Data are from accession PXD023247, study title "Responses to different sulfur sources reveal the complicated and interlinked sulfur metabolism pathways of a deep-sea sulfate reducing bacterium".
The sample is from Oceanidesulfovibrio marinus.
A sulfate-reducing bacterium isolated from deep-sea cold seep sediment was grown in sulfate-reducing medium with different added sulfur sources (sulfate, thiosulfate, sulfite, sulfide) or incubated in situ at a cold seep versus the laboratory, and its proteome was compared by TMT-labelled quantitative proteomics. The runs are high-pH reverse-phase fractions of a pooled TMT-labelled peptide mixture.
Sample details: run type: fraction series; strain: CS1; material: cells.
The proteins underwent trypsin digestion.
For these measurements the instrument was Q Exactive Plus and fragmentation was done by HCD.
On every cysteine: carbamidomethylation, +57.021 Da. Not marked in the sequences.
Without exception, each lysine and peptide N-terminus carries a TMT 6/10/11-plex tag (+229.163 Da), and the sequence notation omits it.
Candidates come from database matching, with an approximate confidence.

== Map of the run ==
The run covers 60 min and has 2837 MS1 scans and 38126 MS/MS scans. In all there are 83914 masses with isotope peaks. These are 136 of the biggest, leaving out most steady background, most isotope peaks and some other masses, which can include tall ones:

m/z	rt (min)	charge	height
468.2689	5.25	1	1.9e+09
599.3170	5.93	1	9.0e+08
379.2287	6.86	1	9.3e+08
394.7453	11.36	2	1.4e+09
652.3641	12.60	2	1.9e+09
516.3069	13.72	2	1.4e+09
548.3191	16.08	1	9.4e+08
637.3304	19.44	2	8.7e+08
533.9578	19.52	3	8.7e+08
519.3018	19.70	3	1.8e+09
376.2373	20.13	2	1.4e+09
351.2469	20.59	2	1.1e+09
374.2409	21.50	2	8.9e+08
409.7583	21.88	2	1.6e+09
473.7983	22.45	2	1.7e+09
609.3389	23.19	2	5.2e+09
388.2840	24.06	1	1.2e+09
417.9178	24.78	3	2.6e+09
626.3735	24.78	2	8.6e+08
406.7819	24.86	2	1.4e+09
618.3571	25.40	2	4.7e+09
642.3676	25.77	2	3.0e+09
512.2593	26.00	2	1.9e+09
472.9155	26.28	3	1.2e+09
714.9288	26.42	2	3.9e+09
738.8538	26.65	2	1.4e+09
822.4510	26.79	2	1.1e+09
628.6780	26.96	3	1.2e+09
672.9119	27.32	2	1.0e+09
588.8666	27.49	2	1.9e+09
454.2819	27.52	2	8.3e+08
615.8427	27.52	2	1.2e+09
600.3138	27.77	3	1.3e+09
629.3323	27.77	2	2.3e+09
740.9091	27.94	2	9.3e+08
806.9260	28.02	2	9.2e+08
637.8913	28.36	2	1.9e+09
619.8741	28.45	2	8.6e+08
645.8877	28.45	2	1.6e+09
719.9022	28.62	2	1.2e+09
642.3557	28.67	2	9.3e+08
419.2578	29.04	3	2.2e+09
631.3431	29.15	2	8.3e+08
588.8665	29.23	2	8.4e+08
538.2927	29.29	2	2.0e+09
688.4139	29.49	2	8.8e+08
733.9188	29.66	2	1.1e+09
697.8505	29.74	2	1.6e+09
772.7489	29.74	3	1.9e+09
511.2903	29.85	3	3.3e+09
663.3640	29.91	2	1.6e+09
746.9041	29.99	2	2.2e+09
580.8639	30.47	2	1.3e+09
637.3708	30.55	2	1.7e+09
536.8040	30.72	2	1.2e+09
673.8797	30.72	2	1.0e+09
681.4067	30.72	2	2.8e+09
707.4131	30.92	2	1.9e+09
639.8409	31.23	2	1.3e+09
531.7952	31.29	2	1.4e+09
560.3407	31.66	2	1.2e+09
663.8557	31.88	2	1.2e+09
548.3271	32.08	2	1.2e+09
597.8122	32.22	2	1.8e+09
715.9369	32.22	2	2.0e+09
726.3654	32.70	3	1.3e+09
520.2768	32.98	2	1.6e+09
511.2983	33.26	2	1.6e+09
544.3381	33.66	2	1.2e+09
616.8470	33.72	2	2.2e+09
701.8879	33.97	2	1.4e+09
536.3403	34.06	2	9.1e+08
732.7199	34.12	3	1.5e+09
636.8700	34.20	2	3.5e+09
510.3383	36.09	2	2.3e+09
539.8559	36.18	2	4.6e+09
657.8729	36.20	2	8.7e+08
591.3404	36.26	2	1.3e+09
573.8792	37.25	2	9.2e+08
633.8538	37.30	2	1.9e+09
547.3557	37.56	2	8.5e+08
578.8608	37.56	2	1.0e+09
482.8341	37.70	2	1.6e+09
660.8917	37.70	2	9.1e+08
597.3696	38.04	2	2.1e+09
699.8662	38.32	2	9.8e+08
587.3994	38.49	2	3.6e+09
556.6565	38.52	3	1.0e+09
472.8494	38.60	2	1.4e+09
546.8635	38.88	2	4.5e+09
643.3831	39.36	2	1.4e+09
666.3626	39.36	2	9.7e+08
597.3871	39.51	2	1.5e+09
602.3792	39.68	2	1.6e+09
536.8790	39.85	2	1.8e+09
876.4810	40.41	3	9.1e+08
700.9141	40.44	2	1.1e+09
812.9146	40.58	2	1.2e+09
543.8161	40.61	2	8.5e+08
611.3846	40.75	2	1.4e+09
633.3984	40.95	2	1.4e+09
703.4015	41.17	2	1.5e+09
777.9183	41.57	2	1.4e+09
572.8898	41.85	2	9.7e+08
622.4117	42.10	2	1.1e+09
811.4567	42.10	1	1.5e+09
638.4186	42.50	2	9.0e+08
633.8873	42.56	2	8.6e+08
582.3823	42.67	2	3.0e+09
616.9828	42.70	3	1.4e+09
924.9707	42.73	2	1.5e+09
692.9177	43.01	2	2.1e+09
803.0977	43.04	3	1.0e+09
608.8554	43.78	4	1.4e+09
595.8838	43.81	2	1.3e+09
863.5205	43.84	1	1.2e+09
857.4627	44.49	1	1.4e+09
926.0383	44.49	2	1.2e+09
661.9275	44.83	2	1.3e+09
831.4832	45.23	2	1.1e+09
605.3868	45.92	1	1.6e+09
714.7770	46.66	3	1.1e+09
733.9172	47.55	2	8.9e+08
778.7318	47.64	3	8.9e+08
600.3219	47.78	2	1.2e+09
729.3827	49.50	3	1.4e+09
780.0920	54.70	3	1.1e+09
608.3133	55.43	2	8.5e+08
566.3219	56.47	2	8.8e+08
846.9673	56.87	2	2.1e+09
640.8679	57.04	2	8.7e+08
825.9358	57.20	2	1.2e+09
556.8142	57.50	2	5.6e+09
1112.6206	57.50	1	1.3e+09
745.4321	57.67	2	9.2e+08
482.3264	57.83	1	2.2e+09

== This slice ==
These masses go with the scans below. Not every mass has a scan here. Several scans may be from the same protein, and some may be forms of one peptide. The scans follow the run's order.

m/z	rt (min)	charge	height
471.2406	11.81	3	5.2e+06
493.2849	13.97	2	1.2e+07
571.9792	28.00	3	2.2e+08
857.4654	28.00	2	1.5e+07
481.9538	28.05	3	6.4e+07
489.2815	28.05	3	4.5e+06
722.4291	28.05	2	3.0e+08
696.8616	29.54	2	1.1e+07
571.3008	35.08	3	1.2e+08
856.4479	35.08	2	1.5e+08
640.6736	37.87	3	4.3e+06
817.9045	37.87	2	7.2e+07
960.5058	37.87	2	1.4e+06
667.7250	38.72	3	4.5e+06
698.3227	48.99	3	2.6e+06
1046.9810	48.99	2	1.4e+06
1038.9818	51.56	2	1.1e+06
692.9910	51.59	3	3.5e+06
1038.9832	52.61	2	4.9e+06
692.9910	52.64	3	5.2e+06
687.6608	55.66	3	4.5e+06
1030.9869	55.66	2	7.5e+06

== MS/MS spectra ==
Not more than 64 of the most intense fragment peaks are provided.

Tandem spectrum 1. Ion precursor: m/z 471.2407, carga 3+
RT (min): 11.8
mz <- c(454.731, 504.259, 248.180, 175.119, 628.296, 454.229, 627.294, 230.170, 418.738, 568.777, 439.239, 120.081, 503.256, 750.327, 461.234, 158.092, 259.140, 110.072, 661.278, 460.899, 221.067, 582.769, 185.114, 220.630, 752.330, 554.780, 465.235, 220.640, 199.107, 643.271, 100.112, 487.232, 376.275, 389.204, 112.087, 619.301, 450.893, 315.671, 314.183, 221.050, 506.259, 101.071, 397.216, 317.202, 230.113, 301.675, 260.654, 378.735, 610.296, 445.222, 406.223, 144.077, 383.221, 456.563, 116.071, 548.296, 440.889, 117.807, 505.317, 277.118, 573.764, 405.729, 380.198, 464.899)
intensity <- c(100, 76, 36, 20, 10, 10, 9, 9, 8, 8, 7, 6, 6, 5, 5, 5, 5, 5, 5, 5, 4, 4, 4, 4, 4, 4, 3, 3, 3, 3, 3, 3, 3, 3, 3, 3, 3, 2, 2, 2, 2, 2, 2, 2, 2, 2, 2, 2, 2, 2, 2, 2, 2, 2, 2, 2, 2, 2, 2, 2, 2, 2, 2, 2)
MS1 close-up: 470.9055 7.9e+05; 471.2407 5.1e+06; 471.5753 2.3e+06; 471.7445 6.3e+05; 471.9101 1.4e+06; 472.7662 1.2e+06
Ions assigned: nothing assigned
Proposed peptide: none found

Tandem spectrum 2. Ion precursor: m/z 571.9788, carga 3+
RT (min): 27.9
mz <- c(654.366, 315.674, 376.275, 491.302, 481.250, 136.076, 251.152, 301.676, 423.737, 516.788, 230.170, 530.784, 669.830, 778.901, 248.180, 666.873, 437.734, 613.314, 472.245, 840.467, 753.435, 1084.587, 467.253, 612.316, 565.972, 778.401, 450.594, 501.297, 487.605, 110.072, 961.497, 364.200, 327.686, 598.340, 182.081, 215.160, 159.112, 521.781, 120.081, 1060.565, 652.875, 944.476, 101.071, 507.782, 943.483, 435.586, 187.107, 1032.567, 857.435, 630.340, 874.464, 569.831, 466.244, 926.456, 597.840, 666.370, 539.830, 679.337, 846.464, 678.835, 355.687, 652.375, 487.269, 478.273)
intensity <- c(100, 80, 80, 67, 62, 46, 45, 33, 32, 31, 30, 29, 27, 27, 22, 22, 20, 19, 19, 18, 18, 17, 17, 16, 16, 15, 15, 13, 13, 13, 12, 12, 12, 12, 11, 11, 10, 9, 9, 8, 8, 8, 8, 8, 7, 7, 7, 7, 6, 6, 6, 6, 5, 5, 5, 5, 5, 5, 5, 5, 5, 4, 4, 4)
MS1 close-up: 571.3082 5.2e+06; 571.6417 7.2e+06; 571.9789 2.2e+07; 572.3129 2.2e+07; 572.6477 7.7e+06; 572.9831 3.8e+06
Ions assigned:
120.081,immonium F
136.076,immonium Y
159.112,internal SV-CO
187.107,internal SV
230.170,intact tag
251.152,b(2)++
315.674,b(3)++
327.686,y(3)++
355.687,b(4)-NH3++
364.200,b(4)++
376.275,y(1)
437.734,b(5)++
472.245,b(6)-H2O++
481.250,b(6)++
491.302,y(2)
501.297,b(2)
521.781,b(7)-H2O++
530.784,b(7)++
565.972,prec-H2O+++
612.316,b(8)++
613.314,b(3)-NH3
630.340,b(3)
654.366,y(3)
669.830,b(9)++
753.435,y(4)
840.467,y(5)
846.464,a(5)
857.435,b(5)-NH3
874.464,b(5)
943.483,b(6)-H2O
944.476,b(6)-NH3
961.497,b(6)
1032.567,a(7)
1060.565,b(7)
1084.587,y(7)
Proposed peptide: RDEPFSVYDK
P(correct): 99%
Source protein: NADH-quinone oxidoreductase subunit D (nuoD, A0ABX6NP24)

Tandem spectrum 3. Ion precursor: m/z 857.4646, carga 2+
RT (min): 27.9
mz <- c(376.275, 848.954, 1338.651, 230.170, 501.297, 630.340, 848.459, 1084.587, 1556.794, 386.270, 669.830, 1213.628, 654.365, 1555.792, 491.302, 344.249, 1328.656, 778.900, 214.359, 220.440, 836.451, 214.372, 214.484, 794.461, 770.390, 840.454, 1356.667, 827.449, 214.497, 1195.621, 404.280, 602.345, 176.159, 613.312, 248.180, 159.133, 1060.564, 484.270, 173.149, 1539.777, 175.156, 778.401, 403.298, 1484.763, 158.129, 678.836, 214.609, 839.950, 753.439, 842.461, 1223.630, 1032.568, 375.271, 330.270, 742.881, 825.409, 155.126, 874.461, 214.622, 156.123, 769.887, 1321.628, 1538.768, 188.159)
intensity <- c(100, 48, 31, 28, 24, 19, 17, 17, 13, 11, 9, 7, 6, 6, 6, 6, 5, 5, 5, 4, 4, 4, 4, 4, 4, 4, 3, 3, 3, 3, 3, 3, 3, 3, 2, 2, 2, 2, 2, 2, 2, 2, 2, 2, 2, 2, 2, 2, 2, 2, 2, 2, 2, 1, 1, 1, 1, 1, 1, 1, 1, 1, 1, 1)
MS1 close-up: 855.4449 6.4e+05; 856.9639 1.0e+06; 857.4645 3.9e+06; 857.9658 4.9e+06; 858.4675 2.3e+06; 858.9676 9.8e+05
Same neutral mass as scan 2, in a different charge state and at about the same time. Shared peaks include that scan's b(5), b(7), b(9)++, y(1), y(2), y(3), y(4) and y(7).
Ions assigned:
230.170,intact tag
376.275,y(1)
386.270,b(1)
484.270,b(2)-NH3
491.302,y(2)
501.297,b(2)
602.345,a(3)
613.312,b(3)-NH3
630.340,b(3)
654.365,y(3)
669.830,b(9)++
753.439,y(4)
848.459,prec-H2O++
848.954,prec-NH3++
874.461,b(5)
1032.568,a(7)
1060.564,b(7)
1084.587,y(7)
1195.621,y(8)-H2O
1213.628,y(8)
1223.630,b(8)
1321.628,b(9)-NH3
1328.656,y(9)
1338.651,b(9)
Proposed peptide: RDEPFSVYDK
P(correct): 99%
Source protein: NADH-quinone oxidoreductase subunit D (nuoD, A0ABX6NP24)

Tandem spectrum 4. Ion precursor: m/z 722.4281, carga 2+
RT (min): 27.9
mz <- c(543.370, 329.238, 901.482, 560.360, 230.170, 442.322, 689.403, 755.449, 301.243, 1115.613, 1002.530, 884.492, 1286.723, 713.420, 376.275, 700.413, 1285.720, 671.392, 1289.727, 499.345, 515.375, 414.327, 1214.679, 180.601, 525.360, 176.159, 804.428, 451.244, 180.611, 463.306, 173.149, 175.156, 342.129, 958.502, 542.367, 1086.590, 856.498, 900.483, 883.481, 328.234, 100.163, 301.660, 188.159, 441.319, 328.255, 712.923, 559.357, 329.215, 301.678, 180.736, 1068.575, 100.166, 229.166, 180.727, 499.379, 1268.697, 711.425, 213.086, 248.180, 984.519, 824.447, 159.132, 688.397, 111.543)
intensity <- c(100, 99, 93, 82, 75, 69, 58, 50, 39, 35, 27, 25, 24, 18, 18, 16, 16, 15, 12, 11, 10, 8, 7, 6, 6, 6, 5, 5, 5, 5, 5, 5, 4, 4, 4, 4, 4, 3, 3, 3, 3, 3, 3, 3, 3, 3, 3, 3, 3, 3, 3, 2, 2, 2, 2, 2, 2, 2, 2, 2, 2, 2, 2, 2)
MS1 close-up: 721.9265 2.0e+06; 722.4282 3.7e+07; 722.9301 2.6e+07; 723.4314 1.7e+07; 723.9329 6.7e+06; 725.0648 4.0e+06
Ions assigned:
213.086,internal PD
230.170,intact tag
301.243,a(1)
329.238,b(1)
342.129,internal PDE
376.275,y(1)
414.327,a(2)
442.322,b(2)
451.244,y(6)++
463.306,y(2)
515.375,a(3)
525.360,b(3)-H2O
543.370,b(3)
560.360,y(3)
671.392,y(4)-H2O
689.403,y(4)
713.420,prec-H2O++
755.449,b(5)
804.428,y(5)
856.498,a(6)
884.492,b(6)
901.482,y(6)
984.519,y(7)-H2O
1002.530,y(7)
1068.575,b(8)
1115.613,y(8)
Proposed peptide: VLTPDEPSK
P(correct): 99%
Source protein: NADH-quinone oxidoreductase subunit D (nuoD, A0ABX6NP24)

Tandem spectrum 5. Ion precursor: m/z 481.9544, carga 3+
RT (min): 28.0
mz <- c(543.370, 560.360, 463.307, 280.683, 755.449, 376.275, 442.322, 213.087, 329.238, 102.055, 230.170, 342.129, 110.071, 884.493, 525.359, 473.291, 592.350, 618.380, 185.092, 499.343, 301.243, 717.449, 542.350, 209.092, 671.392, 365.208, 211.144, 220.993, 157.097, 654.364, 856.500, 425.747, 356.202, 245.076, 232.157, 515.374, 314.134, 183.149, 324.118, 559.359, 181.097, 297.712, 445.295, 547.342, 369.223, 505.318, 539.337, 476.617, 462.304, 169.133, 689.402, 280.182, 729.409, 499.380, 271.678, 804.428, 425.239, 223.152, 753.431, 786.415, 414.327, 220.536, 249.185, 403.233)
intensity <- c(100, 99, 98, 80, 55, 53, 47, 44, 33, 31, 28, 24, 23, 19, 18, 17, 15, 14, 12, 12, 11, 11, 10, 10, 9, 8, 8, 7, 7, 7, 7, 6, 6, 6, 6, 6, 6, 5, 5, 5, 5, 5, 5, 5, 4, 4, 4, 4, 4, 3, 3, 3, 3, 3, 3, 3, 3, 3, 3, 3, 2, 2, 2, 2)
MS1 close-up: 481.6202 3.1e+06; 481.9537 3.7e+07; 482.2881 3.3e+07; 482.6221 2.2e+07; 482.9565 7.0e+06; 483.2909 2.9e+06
Same neutral mass as scan 4, in a different charge state and at about the same time. The peaks in common include scan 4's b(3), b(5), b(6), y(1), y(2), y(3), y(4) and y(5).
Ions assigned:
102.055,immonium E
157.097,internal PS-CO
185.092,internal PS
213.087,internal PD
223.152,y(2)-H2O++
230.170,intact tag
232.157,y(2)++
245.076,internal DE
271.678,y(3)-H2O++
280.683,y(3)++
301.243,a(1)
314.134,internal TPD
324.118,internal PDE-H2O
329.238,b(1)
342.129,internal PDE
376.275,y(1)
414.327,a(2)
442.322,b(2)
445.295,y(2)-H2O
463.307,y(2)
515.374,a(3)
525.359,b(3)-H2O
542.350,y(3)-H2O
543.370,b(3)
560.360,y(3)
671.392,y(4)-H2O
689.402,y(4)
755.449,b(5)
786.415,y(5)-H2O
804.428,y(5)
856.500,a(6)
884.493,b(6)
Proposed peptide: VLTPDEPSK
P(correct): 99%
Source protein: NADH-quinone oxidoreductase subunit D (nuoD, A0ABX6NP24)
Probable second peptide in the scan: GIFAVHSEK (3+), giving y(2) 505.318, b(3) 547.342, y(3) 592.350, b(4) 618.380, b(5) 717.449, y(4) 729.409

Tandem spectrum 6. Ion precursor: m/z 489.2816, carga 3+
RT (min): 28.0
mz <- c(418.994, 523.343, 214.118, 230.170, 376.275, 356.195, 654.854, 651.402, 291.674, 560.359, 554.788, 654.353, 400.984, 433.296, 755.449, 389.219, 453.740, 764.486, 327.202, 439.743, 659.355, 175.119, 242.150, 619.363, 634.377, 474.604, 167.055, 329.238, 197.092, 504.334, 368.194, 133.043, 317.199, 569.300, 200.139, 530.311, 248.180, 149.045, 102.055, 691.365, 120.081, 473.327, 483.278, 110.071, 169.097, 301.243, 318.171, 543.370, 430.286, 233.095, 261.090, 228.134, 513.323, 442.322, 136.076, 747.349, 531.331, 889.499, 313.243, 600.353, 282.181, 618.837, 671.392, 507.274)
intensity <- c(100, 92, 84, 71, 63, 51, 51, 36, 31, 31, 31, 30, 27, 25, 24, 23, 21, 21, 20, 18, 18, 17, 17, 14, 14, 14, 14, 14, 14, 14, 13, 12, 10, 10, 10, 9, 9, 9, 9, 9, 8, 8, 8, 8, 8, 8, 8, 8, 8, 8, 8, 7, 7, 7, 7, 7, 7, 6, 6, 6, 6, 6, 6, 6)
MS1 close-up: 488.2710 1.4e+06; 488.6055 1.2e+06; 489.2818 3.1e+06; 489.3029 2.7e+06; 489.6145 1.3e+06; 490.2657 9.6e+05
Against scan 4, the neutral mass is about 21.98 Da heavier. Shared peaks include scan 4's b(1), b(2), b(3), b(5), y(1) and y(3).
Ions assigned:
230.170,intact tag
301.243,a(1)
329.238,b(1)
356.195,y(4)++
376.275,y(1)
442.322,b(2)
483.278,prec-H2O+++
543.370,b(3)
560.359,y(3)
569.300,y(8)++
755.449,b(5)
Proposed peptide: VLTPDEPSK + a sodium ion in place of a proton (+21.982 Da) (site open)
P(correct): 90%
Source protein: NADH-quinone oxidoreductase subunit D (nuoD, A0ABX6NP24)

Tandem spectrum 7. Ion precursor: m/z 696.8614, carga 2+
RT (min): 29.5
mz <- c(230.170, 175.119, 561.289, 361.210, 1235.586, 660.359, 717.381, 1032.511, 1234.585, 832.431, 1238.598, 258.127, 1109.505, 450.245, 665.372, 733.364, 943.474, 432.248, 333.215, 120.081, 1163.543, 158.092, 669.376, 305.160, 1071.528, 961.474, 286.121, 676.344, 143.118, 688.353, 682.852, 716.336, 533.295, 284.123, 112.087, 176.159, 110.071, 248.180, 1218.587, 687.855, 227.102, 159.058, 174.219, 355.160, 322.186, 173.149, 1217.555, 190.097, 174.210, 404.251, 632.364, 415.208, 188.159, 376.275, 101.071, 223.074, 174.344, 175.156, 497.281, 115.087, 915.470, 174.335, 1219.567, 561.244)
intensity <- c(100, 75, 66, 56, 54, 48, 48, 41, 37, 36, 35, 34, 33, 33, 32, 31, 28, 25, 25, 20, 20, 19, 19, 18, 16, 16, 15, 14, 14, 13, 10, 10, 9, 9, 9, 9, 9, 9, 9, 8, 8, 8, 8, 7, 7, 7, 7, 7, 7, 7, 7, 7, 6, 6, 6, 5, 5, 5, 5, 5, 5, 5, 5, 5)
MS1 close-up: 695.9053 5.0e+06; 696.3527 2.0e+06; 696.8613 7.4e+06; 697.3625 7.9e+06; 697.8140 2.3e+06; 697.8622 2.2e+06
Ions assigned:
101.071,immonium Q
112.087,immonium R-NH3
120.081,immonium F
158.092,y(1)-NH3
175.119,y(1)
227.102,internal PE
230.170,intact tag
284.123,internal GPE
305.160,y(2)-NH3
322.186,y(2)
333.215,a(1)
355.160,internal PEQ
361.210,b(1)
404.251,a(2)
432.248,b(2)
450.245,y(3)
533.295,a(3)
561.289,b(3)
632.364,a(4)
660.359,b(4)
676.344,y(5)
687.855,prec-H2O++
688.353,prec-NH3++
716.336,y(6)-NH3
717.381,b(5)
733.364,y(6)
832.431,y(7)
943.474,b(7)
961.474,y(8)
1032.511,y(9)
1071.528,b(8)
Proposed peptide: MAEVGPEQFR
P(correct): 99%
Source protein: DUF3795 domain-containing protein (DQK91_03945, A0A6P1ZJD8)

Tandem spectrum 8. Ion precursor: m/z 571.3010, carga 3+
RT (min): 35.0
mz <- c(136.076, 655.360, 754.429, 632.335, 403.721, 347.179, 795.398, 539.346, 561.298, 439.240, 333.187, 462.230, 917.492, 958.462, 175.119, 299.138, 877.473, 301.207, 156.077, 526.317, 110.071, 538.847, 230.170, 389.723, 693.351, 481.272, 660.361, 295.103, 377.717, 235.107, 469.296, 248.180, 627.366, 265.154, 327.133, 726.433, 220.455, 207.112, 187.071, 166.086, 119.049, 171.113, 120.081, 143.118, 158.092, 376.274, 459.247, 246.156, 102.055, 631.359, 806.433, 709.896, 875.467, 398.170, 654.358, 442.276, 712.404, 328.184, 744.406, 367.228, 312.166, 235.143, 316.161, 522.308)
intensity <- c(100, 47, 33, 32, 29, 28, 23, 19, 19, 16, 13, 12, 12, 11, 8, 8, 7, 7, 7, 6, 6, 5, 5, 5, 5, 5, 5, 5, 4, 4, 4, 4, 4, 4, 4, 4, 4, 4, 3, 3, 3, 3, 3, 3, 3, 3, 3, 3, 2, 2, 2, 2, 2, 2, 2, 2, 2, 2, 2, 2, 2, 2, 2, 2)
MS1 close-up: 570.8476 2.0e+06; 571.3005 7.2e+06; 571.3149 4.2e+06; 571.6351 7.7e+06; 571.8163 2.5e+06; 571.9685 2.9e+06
Ions assigned:
102.055,immonium E
136.076,immonium Y
143.118,internal AV-CO
158.092,y(1)-NH3
171.113,internal AV
175.119,y(1)
187.071,internal GE
207.112,internal YA-CO
230.170,intact tag
235.107,internal YA
246.156,y(2)
299.138,internal YY-CO
301.207,b(1)
316.161,y(3)-NH3
327.133,internal YY
333.187,y(3)
398.170,internal YYA
462.230,y(4)
469.296,b(3)
526.317,b(4)
561.298,y(5)
627.366,a(5)
632.335,y(6)
655.360,b(5)
726.433,a(6)
754.429,b(6)
795.398,y(7)
917.492,b(7)
958.462,y(8)
Proposed peptide: APAGEVYYAVESAR
P(correct): 99%
Source protein: NADH-quinone oxidoreductase subunit D (nuoD, A0ABX6NP24)

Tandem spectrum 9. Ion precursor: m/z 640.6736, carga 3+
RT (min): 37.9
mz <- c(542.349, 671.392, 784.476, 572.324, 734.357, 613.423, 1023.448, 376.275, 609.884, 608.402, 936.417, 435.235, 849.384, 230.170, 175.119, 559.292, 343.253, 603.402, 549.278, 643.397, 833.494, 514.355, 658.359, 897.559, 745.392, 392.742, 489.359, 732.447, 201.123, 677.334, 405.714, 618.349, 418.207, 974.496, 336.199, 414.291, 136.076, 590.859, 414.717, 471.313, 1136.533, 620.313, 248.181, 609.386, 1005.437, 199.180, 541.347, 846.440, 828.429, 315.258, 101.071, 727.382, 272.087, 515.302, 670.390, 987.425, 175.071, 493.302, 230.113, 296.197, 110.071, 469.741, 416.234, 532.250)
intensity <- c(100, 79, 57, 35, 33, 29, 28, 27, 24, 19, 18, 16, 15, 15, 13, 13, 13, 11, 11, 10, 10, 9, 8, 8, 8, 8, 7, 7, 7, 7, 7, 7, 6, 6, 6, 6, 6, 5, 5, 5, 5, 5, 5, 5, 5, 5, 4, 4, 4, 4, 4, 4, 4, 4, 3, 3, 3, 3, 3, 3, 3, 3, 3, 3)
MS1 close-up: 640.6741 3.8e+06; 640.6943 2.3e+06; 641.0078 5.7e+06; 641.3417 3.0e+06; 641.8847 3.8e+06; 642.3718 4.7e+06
Ions assigned:
136.076,immonium Y
175.071,internal SS
175.119,y(1)
201.123,internal LS
230.170,intact tag
416.234,b(2)
418.207,y(3)-NH3
435.235,y(3)
515.302,b(3)
532.250,y(4)-NH3
549.278,y(4)
572.324,b(4)
620.313,y(5)
643.397,a(5)
671.392,b(5)
677.334,y(6)
734.357,y(7)
784.476,b(6)
849.384,y(8)
897.559,b(7)
936.417,y(9)
1005.437,y(10)-H2O
1023.448,y(10)
1136.533,y(11)
Proposed peptide: GEVGVLLSSDGGANPYR
P(correct): 99%
Source protein: NADH-quinone oxidoreductase subunit D (nuoD, A0ABX6NP24)

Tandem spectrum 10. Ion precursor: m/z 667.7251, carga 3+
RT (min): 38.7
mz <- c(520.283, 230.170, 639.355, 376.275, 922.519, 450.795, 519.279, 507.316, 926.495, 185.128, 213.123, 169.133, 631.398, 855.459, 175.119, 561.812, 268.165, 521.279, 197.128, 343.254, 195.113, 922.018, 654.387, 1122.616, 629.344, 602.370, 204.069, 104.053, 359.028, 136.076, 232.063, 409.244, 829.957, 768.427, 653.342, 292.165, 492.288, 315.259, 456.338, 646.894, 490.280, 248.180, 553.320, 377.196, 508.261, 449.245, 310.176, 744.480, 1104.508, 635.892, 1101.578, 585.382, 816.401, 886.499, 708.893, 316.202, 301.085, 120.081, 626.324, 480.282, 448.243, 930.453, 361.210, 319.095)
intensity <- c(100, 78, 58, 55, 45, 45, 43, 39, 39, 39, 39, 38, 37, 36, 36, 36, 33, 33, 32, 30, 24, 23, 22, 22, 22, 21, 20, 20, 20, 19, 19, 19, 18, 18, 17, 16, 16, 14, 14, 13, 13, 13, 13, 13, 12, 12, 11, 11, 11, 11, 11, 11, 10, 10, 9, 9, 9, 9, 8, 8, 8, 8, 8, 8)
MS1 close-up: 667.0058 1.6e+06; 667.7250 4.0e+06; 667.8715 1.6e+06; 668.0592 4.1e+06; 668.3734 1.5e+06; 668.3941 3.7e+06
Ions assigned:
230.170,intact tag
315.259,a(1)
316.202,y(4)++
343.254,b(1)
376.275,y(1)
450.795,y(6)++
456.338,b(2)
585.382,b(3)
629.344,b(8)++
631.398,y(4)
708.893,y(10)++
744.480,y(5)
829.957,y(12)++
855.459,b(5)-H2O
1101.578,b(7)
Proposed peptide: IIEQCLDRLPSAK
P(correct): 99%
Source protein: NADH-quinone oxidoreductase subunit D (nuoD, A0ABX6NP24)

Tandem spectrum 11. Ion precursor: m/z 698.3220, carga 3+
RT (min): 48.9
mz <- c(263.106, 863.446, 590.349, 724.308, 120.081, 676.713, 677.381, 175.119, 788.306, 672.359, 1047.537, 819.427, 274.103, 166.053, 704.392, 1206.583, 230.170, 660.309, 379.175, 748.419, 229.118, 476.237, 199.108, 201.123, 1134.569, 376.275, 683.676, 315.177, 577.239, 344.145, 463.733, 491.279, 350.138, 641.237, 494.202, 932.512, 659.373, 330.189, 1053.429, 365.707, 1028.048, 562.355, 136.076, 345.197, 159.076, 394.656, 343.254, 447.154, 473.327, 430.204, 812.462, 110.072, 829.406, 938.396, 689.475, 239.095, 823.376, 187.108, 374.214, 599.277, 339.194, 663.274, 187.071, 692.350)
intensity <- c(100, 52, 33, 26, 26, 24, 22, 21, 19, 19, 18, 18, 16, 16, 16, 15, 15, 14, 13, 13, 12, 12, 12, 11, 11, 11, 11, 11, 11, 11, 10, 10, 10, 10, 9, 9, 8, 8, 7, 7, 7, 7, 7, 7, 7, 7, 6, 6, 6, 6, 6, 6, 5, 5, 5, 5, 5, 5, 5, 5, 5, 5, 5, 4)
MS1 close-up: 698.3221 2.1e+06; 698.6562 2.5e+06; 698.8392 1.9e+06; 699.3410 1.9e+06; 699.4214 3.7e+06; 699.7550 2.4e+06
Ions assigned:
120.081,immonium F
175.119,y(1)
230.170,intact tag
239.095,y(4)-NH3++
274.103,internal SAD
315.177,y(3)-CH4SO
344.145,internal DLD
379.175,y(3)
394.656,y(6)++
430.204,y(4)-CH4SO
491.279,b(3)
494.202,y(4)
562.355,a(4)
577.239,y(5)-CH4SO
590.349,b(4)
641.237,y(5)
659.373,b(5)-H2O
677.381,b(5)
724.308,y(6)-CH4SO
748.419,b(6)
788.306,y(6)
823.376,y(7)-CH4SO
863.446,b(7)
1053.429,y(9)-CH4SO
1206.583,b(10)
Proposed peptide: FGGVSADLDDVFM(ox)DGM(ox)R
P(correct): 99%
Source protein: NADH-quinone oxidoreductase subunit D (nuoD, A0ABX6NP24)

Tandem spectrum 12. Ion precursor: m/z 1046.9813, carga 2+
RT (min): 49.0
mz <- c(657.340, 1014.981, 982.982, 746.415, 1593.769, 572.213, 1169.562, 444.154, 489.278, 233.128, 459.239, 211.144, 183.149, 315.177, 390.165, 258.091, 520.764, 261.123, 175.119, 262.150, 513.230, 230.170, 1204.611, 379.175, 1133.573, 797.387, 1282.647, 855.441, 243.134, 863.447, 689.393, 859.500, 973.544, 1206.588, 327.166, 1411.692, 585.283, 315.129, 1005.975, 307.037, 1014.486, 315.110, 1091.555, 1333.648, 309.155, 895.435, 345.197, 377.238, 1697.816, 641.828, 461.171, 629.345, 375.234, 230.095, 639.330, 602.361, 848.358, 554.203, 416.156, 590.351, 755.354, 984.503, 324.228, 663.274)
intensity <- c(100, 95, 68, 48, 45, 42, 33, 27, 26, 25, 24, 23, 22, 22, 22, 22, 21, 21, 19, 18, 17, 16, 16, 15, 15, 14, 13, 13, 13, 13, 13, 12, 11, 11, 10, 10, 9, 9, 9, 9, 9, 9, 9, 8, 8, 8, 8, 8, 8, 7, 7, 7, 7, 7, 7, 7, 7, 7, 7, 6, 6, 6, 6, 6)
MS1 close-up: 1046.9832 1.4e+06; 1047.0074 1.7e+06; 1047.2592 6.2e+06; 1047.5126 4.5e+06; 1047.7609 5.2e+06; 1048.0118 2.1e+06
The same neutral mass as scan 11, in a different charge state and at about the same time. Recurring here: scan 11's b(4), b(7), b(10), y(1) and y(3).
Ions assigned:
175.119,y(1)
230.170,intact tag
315.177,y(3)-CH4SO
377.238,b(1)
379.175,y(3)
590.351,b(4)
863.447,b(7)
1014.981,prec-CH4SO++
1091.555,b(9)
1206.588,b(10)
Proposed peptide: FGGVSADLDDVFM(ox)DGM(ox)R
P(correct): 90%
Source protein: NADH-quinone oxidoreductase subunit D (nuoD, A0ABX6NP24)
Probable second peptide in the scan: DNPTPTQGEIEATNPCGEQPLLPYEACNLGSINLSR (4+), giving y(2) 262.150, y(3) 375.234, b(2) 459.239, y(4) 489.278, y(5) 602.361, b(4) 657.340, y(6) 689.393, y(7) 746.415, b(6) 855.441, y(8) 859.500, y(9) 973.544, y(10) 1133.573, b(9) 1169.562, y(11) 1204.611, b(10) 1282.647, y(12) 1333.648, b(11) 1411.692, y(14) 1593.769, b(14) 1697.816

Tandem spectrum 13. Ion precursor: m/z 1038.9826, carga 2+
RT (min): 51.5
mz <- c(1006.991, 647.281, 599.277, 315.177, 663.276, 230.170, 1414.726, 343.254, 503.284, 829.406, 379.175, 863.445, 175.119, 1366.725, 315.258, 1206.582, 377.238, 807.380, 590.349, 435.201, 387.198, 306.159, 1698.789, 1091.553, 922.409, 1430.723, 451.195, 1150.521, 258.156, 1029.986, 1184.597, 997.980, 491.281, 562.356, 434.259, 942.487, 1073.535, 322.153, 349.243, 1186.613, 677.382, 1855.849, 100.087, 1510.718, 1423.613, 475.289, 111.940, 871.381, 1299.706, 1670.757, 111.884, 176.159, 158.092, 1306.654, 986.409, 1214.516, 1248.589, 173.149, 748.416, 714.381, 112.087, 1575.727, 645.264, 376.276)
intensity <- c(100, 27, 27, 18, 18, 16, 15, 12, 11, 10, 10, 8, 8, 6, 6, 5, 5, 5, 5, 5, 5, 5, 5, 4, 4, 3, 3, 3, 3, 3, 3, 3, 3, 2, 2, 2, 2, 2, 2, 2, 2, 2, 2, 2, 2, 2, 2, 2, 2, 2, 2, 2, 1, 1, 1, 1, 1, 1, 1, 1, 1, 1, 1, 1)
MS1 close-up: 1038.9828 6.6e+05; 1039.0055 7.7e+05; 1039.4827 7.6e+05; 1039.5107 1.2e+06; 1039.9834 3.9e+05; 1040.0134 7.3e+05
Against scan 11, the neutral mass is about 15.99 Da lighter. Recurring here: that scan's b(3), b(4), b(5), b(6), b(7), b(10), y(1) and y(3).
Ions assigned:
112.087,immonium R-NH3
158.092,y(1)-NH3
175.119,y(1)
230.170,intact tag
258.156,y(2)-CH4SO
315.177,y(3)-CH4SO
322.153,y(2)
349.243,a(1)
377.238,b(1)
379.175,y(3)
434.259,b(2)
491.281,b(3)
562.356,a(4)
590.349,b(4)
677.382,b(5)
748.416,b(6)
807.380,y(7)-CH4SO
863.445,b(7)
871.381,y(7)
922.409,y(8)-CH4SO
986.409,y(8)
1073.535,b(9)-H2O
1091.553,b(9)
1150.521,y(10)-CH4SO
1206.582,b(10)
1214.516,y(10)
1423.613,y(13)-CH4SO
1698.789,b(14)
Proposed peptide: FGGVSADLDDVFMDGM(ox)R
P(correct): 98%
Source protein: NADH-quinone oxidoreductase subunit D (nuoD, A0ABX6NP24)

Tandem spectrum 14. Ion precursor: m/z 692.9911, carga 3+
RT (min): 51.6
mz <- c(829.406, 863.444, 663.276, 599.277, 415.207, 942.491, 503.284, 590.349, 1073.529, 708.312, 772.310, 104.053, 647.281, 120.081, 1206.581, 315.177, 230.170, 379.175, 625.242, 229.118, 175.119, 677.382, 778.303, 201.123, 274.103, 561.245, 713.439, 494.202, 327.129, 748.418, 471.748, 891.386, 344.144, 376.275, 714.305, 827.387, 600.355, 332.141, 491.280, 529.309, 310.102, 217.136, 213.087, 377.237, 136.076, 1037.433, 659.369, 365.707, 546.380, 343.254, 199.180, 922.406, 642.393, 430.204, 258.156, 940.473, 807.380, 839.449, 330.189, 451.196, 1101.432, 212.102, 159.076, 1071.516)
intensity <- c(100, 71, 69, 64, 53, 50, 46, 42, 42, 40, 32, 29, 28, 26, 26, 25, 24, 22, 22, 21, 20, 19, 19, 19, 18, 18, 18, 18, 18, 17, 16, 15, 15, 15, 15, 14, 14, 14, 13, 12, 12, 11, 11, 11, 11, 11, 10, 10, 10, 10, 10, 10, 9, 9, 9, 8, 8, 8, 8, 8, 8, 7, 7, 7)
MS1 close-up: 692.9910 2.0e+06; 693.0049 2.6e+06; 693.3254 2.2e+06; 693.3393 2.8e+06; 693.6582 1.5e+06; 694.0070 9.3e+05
Same neutral mass as scan 13, in a different charge state and at about the same time. Shared peaks include that scan's b(3), b(4), b(5), b(6), b(7), b(10), y(1) and y(3).
Ions assigned:
104.053,immonium M
120.081,immonium F
175.119,y(1)
230.170,intact tag
258.156,y(2)-CH4SO
274.103,internal SAD
315.177,y(3)-CH4SO
344.144,internal DLD
377.237,b(1)
379.175,y(3)
430.204,y(4)-CH4SO
491.280,b(3)
494.202,y(4)
561.245,y(5)-CH4SO
590.349,b(4)
625.242,y(5)
659.369,b(5)-H2O
677.382,b(5)
708.312,y(6)-CH4SO
748.418,b(6)
772.310,y(6)
807.380,y(7)-CH4SO
863.444,b(7)
922.406,y(8)-CH4SO
1037.433,y(9)-CH4SO
1101.432,y(9)
1206.581,b(10)
Proposed peptide: FGGVSADLDDVFMDGM(ox)R
P(correct): 99%
Source protein: NADH-quinone oxidoreductase subunit D (nuoD, A0ABX6NP24)

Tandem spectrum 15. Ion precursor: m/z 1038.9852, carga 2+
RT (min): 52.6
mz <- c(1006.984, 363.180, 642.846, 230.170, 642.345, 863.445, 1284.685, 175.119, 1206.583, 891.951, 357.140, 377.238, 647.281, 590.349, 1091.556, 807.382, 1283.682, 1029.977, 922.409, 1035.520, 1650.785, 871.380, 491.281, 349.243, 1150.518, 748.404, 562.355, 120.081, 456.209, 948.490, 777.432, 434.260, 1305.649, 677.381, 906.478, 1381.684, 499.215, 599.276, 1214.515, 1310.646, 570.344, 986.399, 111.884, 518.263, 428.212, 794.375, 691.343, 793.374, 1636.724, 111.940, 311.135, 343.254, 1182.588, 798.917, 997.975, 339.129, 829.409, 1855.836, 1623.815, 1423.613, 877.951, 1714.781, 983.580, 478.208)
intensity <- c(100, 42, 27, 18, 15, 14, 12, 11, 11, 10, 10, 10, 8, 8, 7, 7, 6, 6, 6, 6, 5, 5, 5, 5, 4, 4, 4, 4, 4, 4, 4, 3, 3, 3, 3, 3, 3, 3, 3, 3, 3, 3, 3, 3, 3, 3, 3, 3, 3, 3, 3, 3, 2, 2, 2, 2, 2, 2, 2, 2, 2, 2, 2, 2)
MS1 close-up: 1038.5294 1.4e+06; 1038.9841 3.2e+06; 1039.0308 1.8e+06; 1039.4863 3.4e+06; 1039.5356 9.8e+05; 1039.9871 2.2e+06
Same neutral mass as scan 14, at another charge. A modification may sit on another residue here, which would move the fragments between the two sites. The peaks in common include scan 14's b(1), b(3), b(4), b(5), b(7), b(10) and y(1).
Ions assigned:
120.081,immonium F
175.119,y(1)
230.170,intact tag
349.243,a(1)
363.180,y(3)
377.238,b(1)
434.260,b(2)
478.208,y(4)
491.281,b(3)
562.355,a(4)
590.349,b(4)
677.381,b(5)
807.382,y(7)-CH4SO
863.445,b(7)
871.380,y(7)
922.409,y(8)-CH4SO
986.399,y(8)
1006.984,prec-CH4SO++
1029.977,prec-H2O++
1091.556,b(9)
1150.518,y(10)-CH4SO
1206.583,b(10)
1214.515,y(10)
1305.649,b(11)
1423.613,y(13)-CH4SO
1636.724,y(16)-CH4SO
1650.785,b(14)-CH4SO
1714.781,b(14)
Proposed peptide: FGGVSADLDDVFM(ox)DGMR
P(correct): 99%
Source protein: NADH-quinone oxidoreductase subunit D (nuoD, A0ABX6NP24)

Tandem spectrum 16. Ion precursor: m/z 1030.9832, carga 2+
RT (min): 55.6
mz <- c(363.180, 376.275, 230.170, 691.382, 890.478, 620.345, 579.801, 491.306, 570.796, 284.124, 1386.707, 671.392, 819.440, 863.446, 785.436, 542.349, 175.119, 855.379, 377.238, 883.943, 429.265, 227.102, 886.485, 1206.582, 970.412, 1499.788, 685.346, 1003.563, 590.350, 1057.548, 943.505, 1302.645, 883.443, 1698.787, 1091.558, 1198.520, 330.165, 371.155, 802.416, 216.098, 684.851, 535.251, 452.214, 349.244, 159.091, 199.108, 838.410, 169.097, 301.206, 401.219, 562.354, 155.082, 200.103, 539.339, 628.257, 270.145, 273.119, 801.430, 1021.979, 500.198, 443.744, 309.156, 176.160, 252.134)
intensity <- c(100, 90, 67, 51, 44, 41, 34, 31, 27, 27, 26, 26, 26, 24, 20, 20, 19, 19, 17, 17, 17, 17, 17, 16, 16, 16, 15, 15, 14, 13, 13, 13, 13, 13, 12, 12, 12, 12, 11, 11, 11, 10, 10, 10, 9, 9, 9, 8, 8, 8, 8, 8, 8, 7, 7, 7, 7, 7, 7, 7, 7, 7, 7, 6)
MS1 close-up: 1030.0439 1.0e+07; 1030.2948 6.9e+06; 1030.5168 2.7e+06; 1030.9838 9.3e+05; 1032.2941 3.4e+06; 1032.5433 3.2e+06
Against scan 13, the neutral mass is about 16.00 Da lighter. Recurring here: scan 13's b(1), b(4), b(7), b(9), b(10), b(14) and y(1). Shifted by that mass: that scan's y(3) to 363.180, y(7) to 855.379, y(8) to 970.412, y(10) to 1198.520.
Ions assigned:
175.119,y(1)
230.170,intact tag
349.244,a(1)
363.180,y(3)
377.238,b(1)
562.354,a(4)
590.350,b(4)
855.379,y(7)
863.446,b(7)
970.412,y(8)
1021.979,prec-H2O++
1091.558,b(9)
1198.520,y(10)
1206.582,b(10)
1698.787,b(14)
Proposed peptide: FGGVSADLDDVFMDGMR
P(correct): 90%
Source protein: NADH-quinone oxidoreductase subunit D (nuoD, A0ABX6NP24)

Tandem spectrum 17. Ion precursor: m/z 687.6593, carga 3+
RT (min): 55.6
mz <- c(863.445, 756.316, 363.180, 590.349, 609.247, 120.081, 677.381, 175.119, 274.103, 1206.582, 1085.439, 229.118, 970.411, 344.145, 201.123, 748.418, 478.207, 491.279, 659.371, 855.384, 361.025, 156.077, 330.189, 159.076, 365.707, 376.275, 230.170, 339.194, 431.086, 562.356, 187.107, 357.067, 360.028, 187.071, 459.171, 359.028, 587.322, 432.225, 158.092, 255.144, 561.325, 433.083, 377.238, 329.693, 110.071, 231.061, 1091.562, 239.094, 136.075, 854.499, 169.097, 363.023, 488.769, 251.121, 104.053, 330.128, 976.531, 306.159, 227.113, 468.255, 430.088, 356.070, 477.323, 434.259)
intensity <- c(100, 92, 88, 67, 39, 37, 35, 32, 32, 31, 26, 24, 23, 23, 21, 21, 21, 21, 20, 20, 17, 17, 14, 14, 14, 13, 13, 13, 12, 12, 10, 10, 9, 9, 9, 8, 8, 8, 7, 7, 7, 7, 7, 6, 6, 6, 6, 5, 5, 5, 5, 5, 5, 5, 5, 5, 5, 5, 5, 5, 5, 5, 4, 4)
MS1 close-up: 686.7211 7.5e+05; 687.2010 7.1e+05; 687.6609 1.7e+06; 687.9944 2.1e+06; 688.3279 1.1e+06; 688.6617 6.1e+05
The same neutral mass as scan 16, in a different charge state and at about the same time. The peaks in common include scan 16's b(4), b(7), b(9), b(10), y(1), y(3), y(7) and y(8).
Ions assigned:
104.053,immonium M
120.081,immonium F
158.092,y(1)-NH3
159.076,internal SA
169.097,internal VS-H2O
175.119,y(1)
187.071,internal AD
187.107,internal VS
201.123,internal DL-CO
229.118,internal DL
230.170,intact tag
231.061,internal DD
274.103,internal SAD
306.159,y(2)
330.128,internal DDV
344.145,internal DLD
363.180,y(3)
377.238,b(1)
434.259,b(2)
459.171,internal DLDD
478.207,y(4)
491.279,b(3)
562.356,a(4)
590.349,b(4)
609.247,y(5)
659.371,b(5)-H2O
677.381,b(5)
748.418,b(6)
756.316,y(6)
855.384,y(7)
863.445,b(7)
970.411,y(8)
976.531,b(8)
1085.439,y(9)
1091.562,b(9)
1206.582,b(10)
Proposed peptide: FGGVSADLDDVFMDGMR
P(correct): 99%
Source protein: NADH-quinone oxidoreductase subunit D (nuoD, A0ABX6NP24)

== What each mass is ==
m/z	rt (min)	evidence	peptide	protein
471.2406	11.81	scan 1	not assigned	-
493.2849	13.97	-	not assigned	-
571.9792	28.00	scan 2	RDEPFSVYDK	nuoD
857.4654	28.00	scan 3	RDEPFSVYDK	nuoD
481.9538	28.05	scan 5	VLTPDEPSK	nuoD
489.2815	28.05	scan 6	VLTPDEPSK, carrying a sodium ion in place of a proton (+21.982 Da) at an undetermined site	nuoD
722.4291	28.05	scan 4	VLTPDEPSK	nuoD
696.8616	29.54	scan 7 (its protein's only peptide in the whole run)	MAEVGPEQFR	DUF3795 domain-containing protein (A0A6P1ZJD8) (rests on one peptide)
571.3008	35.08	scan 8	APAGEVYYAVESAR	nuoD
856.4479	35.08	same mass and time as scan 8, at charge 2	APAGEVYYAVESAR	nuoD
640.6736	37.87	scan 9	GEVGVLLSSDGGANPYR	nuoD
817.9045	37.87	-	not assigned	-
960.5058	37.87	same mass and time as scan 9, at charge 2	GEVGVLLSSDGGANPYR	nuoD
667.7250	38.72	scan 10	IIEQCLDRLPSAK	nuoD
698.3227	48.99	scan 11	FGGVSADLDDVFM(ox)DGM(ox)R	nuoD
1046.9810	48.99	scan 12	FGGVSADLDDVFM(ox)DGM(ox)R	nuoD
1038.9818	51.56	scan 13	FGGVSADLDDVFMDGM(ox)R	nuoD
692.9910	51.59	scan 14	FGGVSADLDDVFMDGM(ox)R	nuoD
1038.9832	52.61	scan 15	FGGVSADLDDVFM(ox)DGMR	nuoD
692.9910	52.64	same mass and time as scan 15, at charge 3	FGGVSADLDDVFM(ox)DGMR	nuoD
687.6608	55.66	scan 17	FGGVSADLDDVFMDGMR	nuoD
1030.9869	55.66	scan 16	FGGVSADLDDVFMDGMR	nuoD

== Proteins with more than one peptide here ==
- Scans 2, 3, 4, 5, 6, 8, 9, 10, 11, 12, 13, 14, 15, 16 and 17: 6 peptides of NADH-quinone oxidoreductase subunit D (nuoD, A0ABX6NP24). These scans cover residues 6-14, 193-209, 268-277, 307-319 and 334-364 of its 406 residues.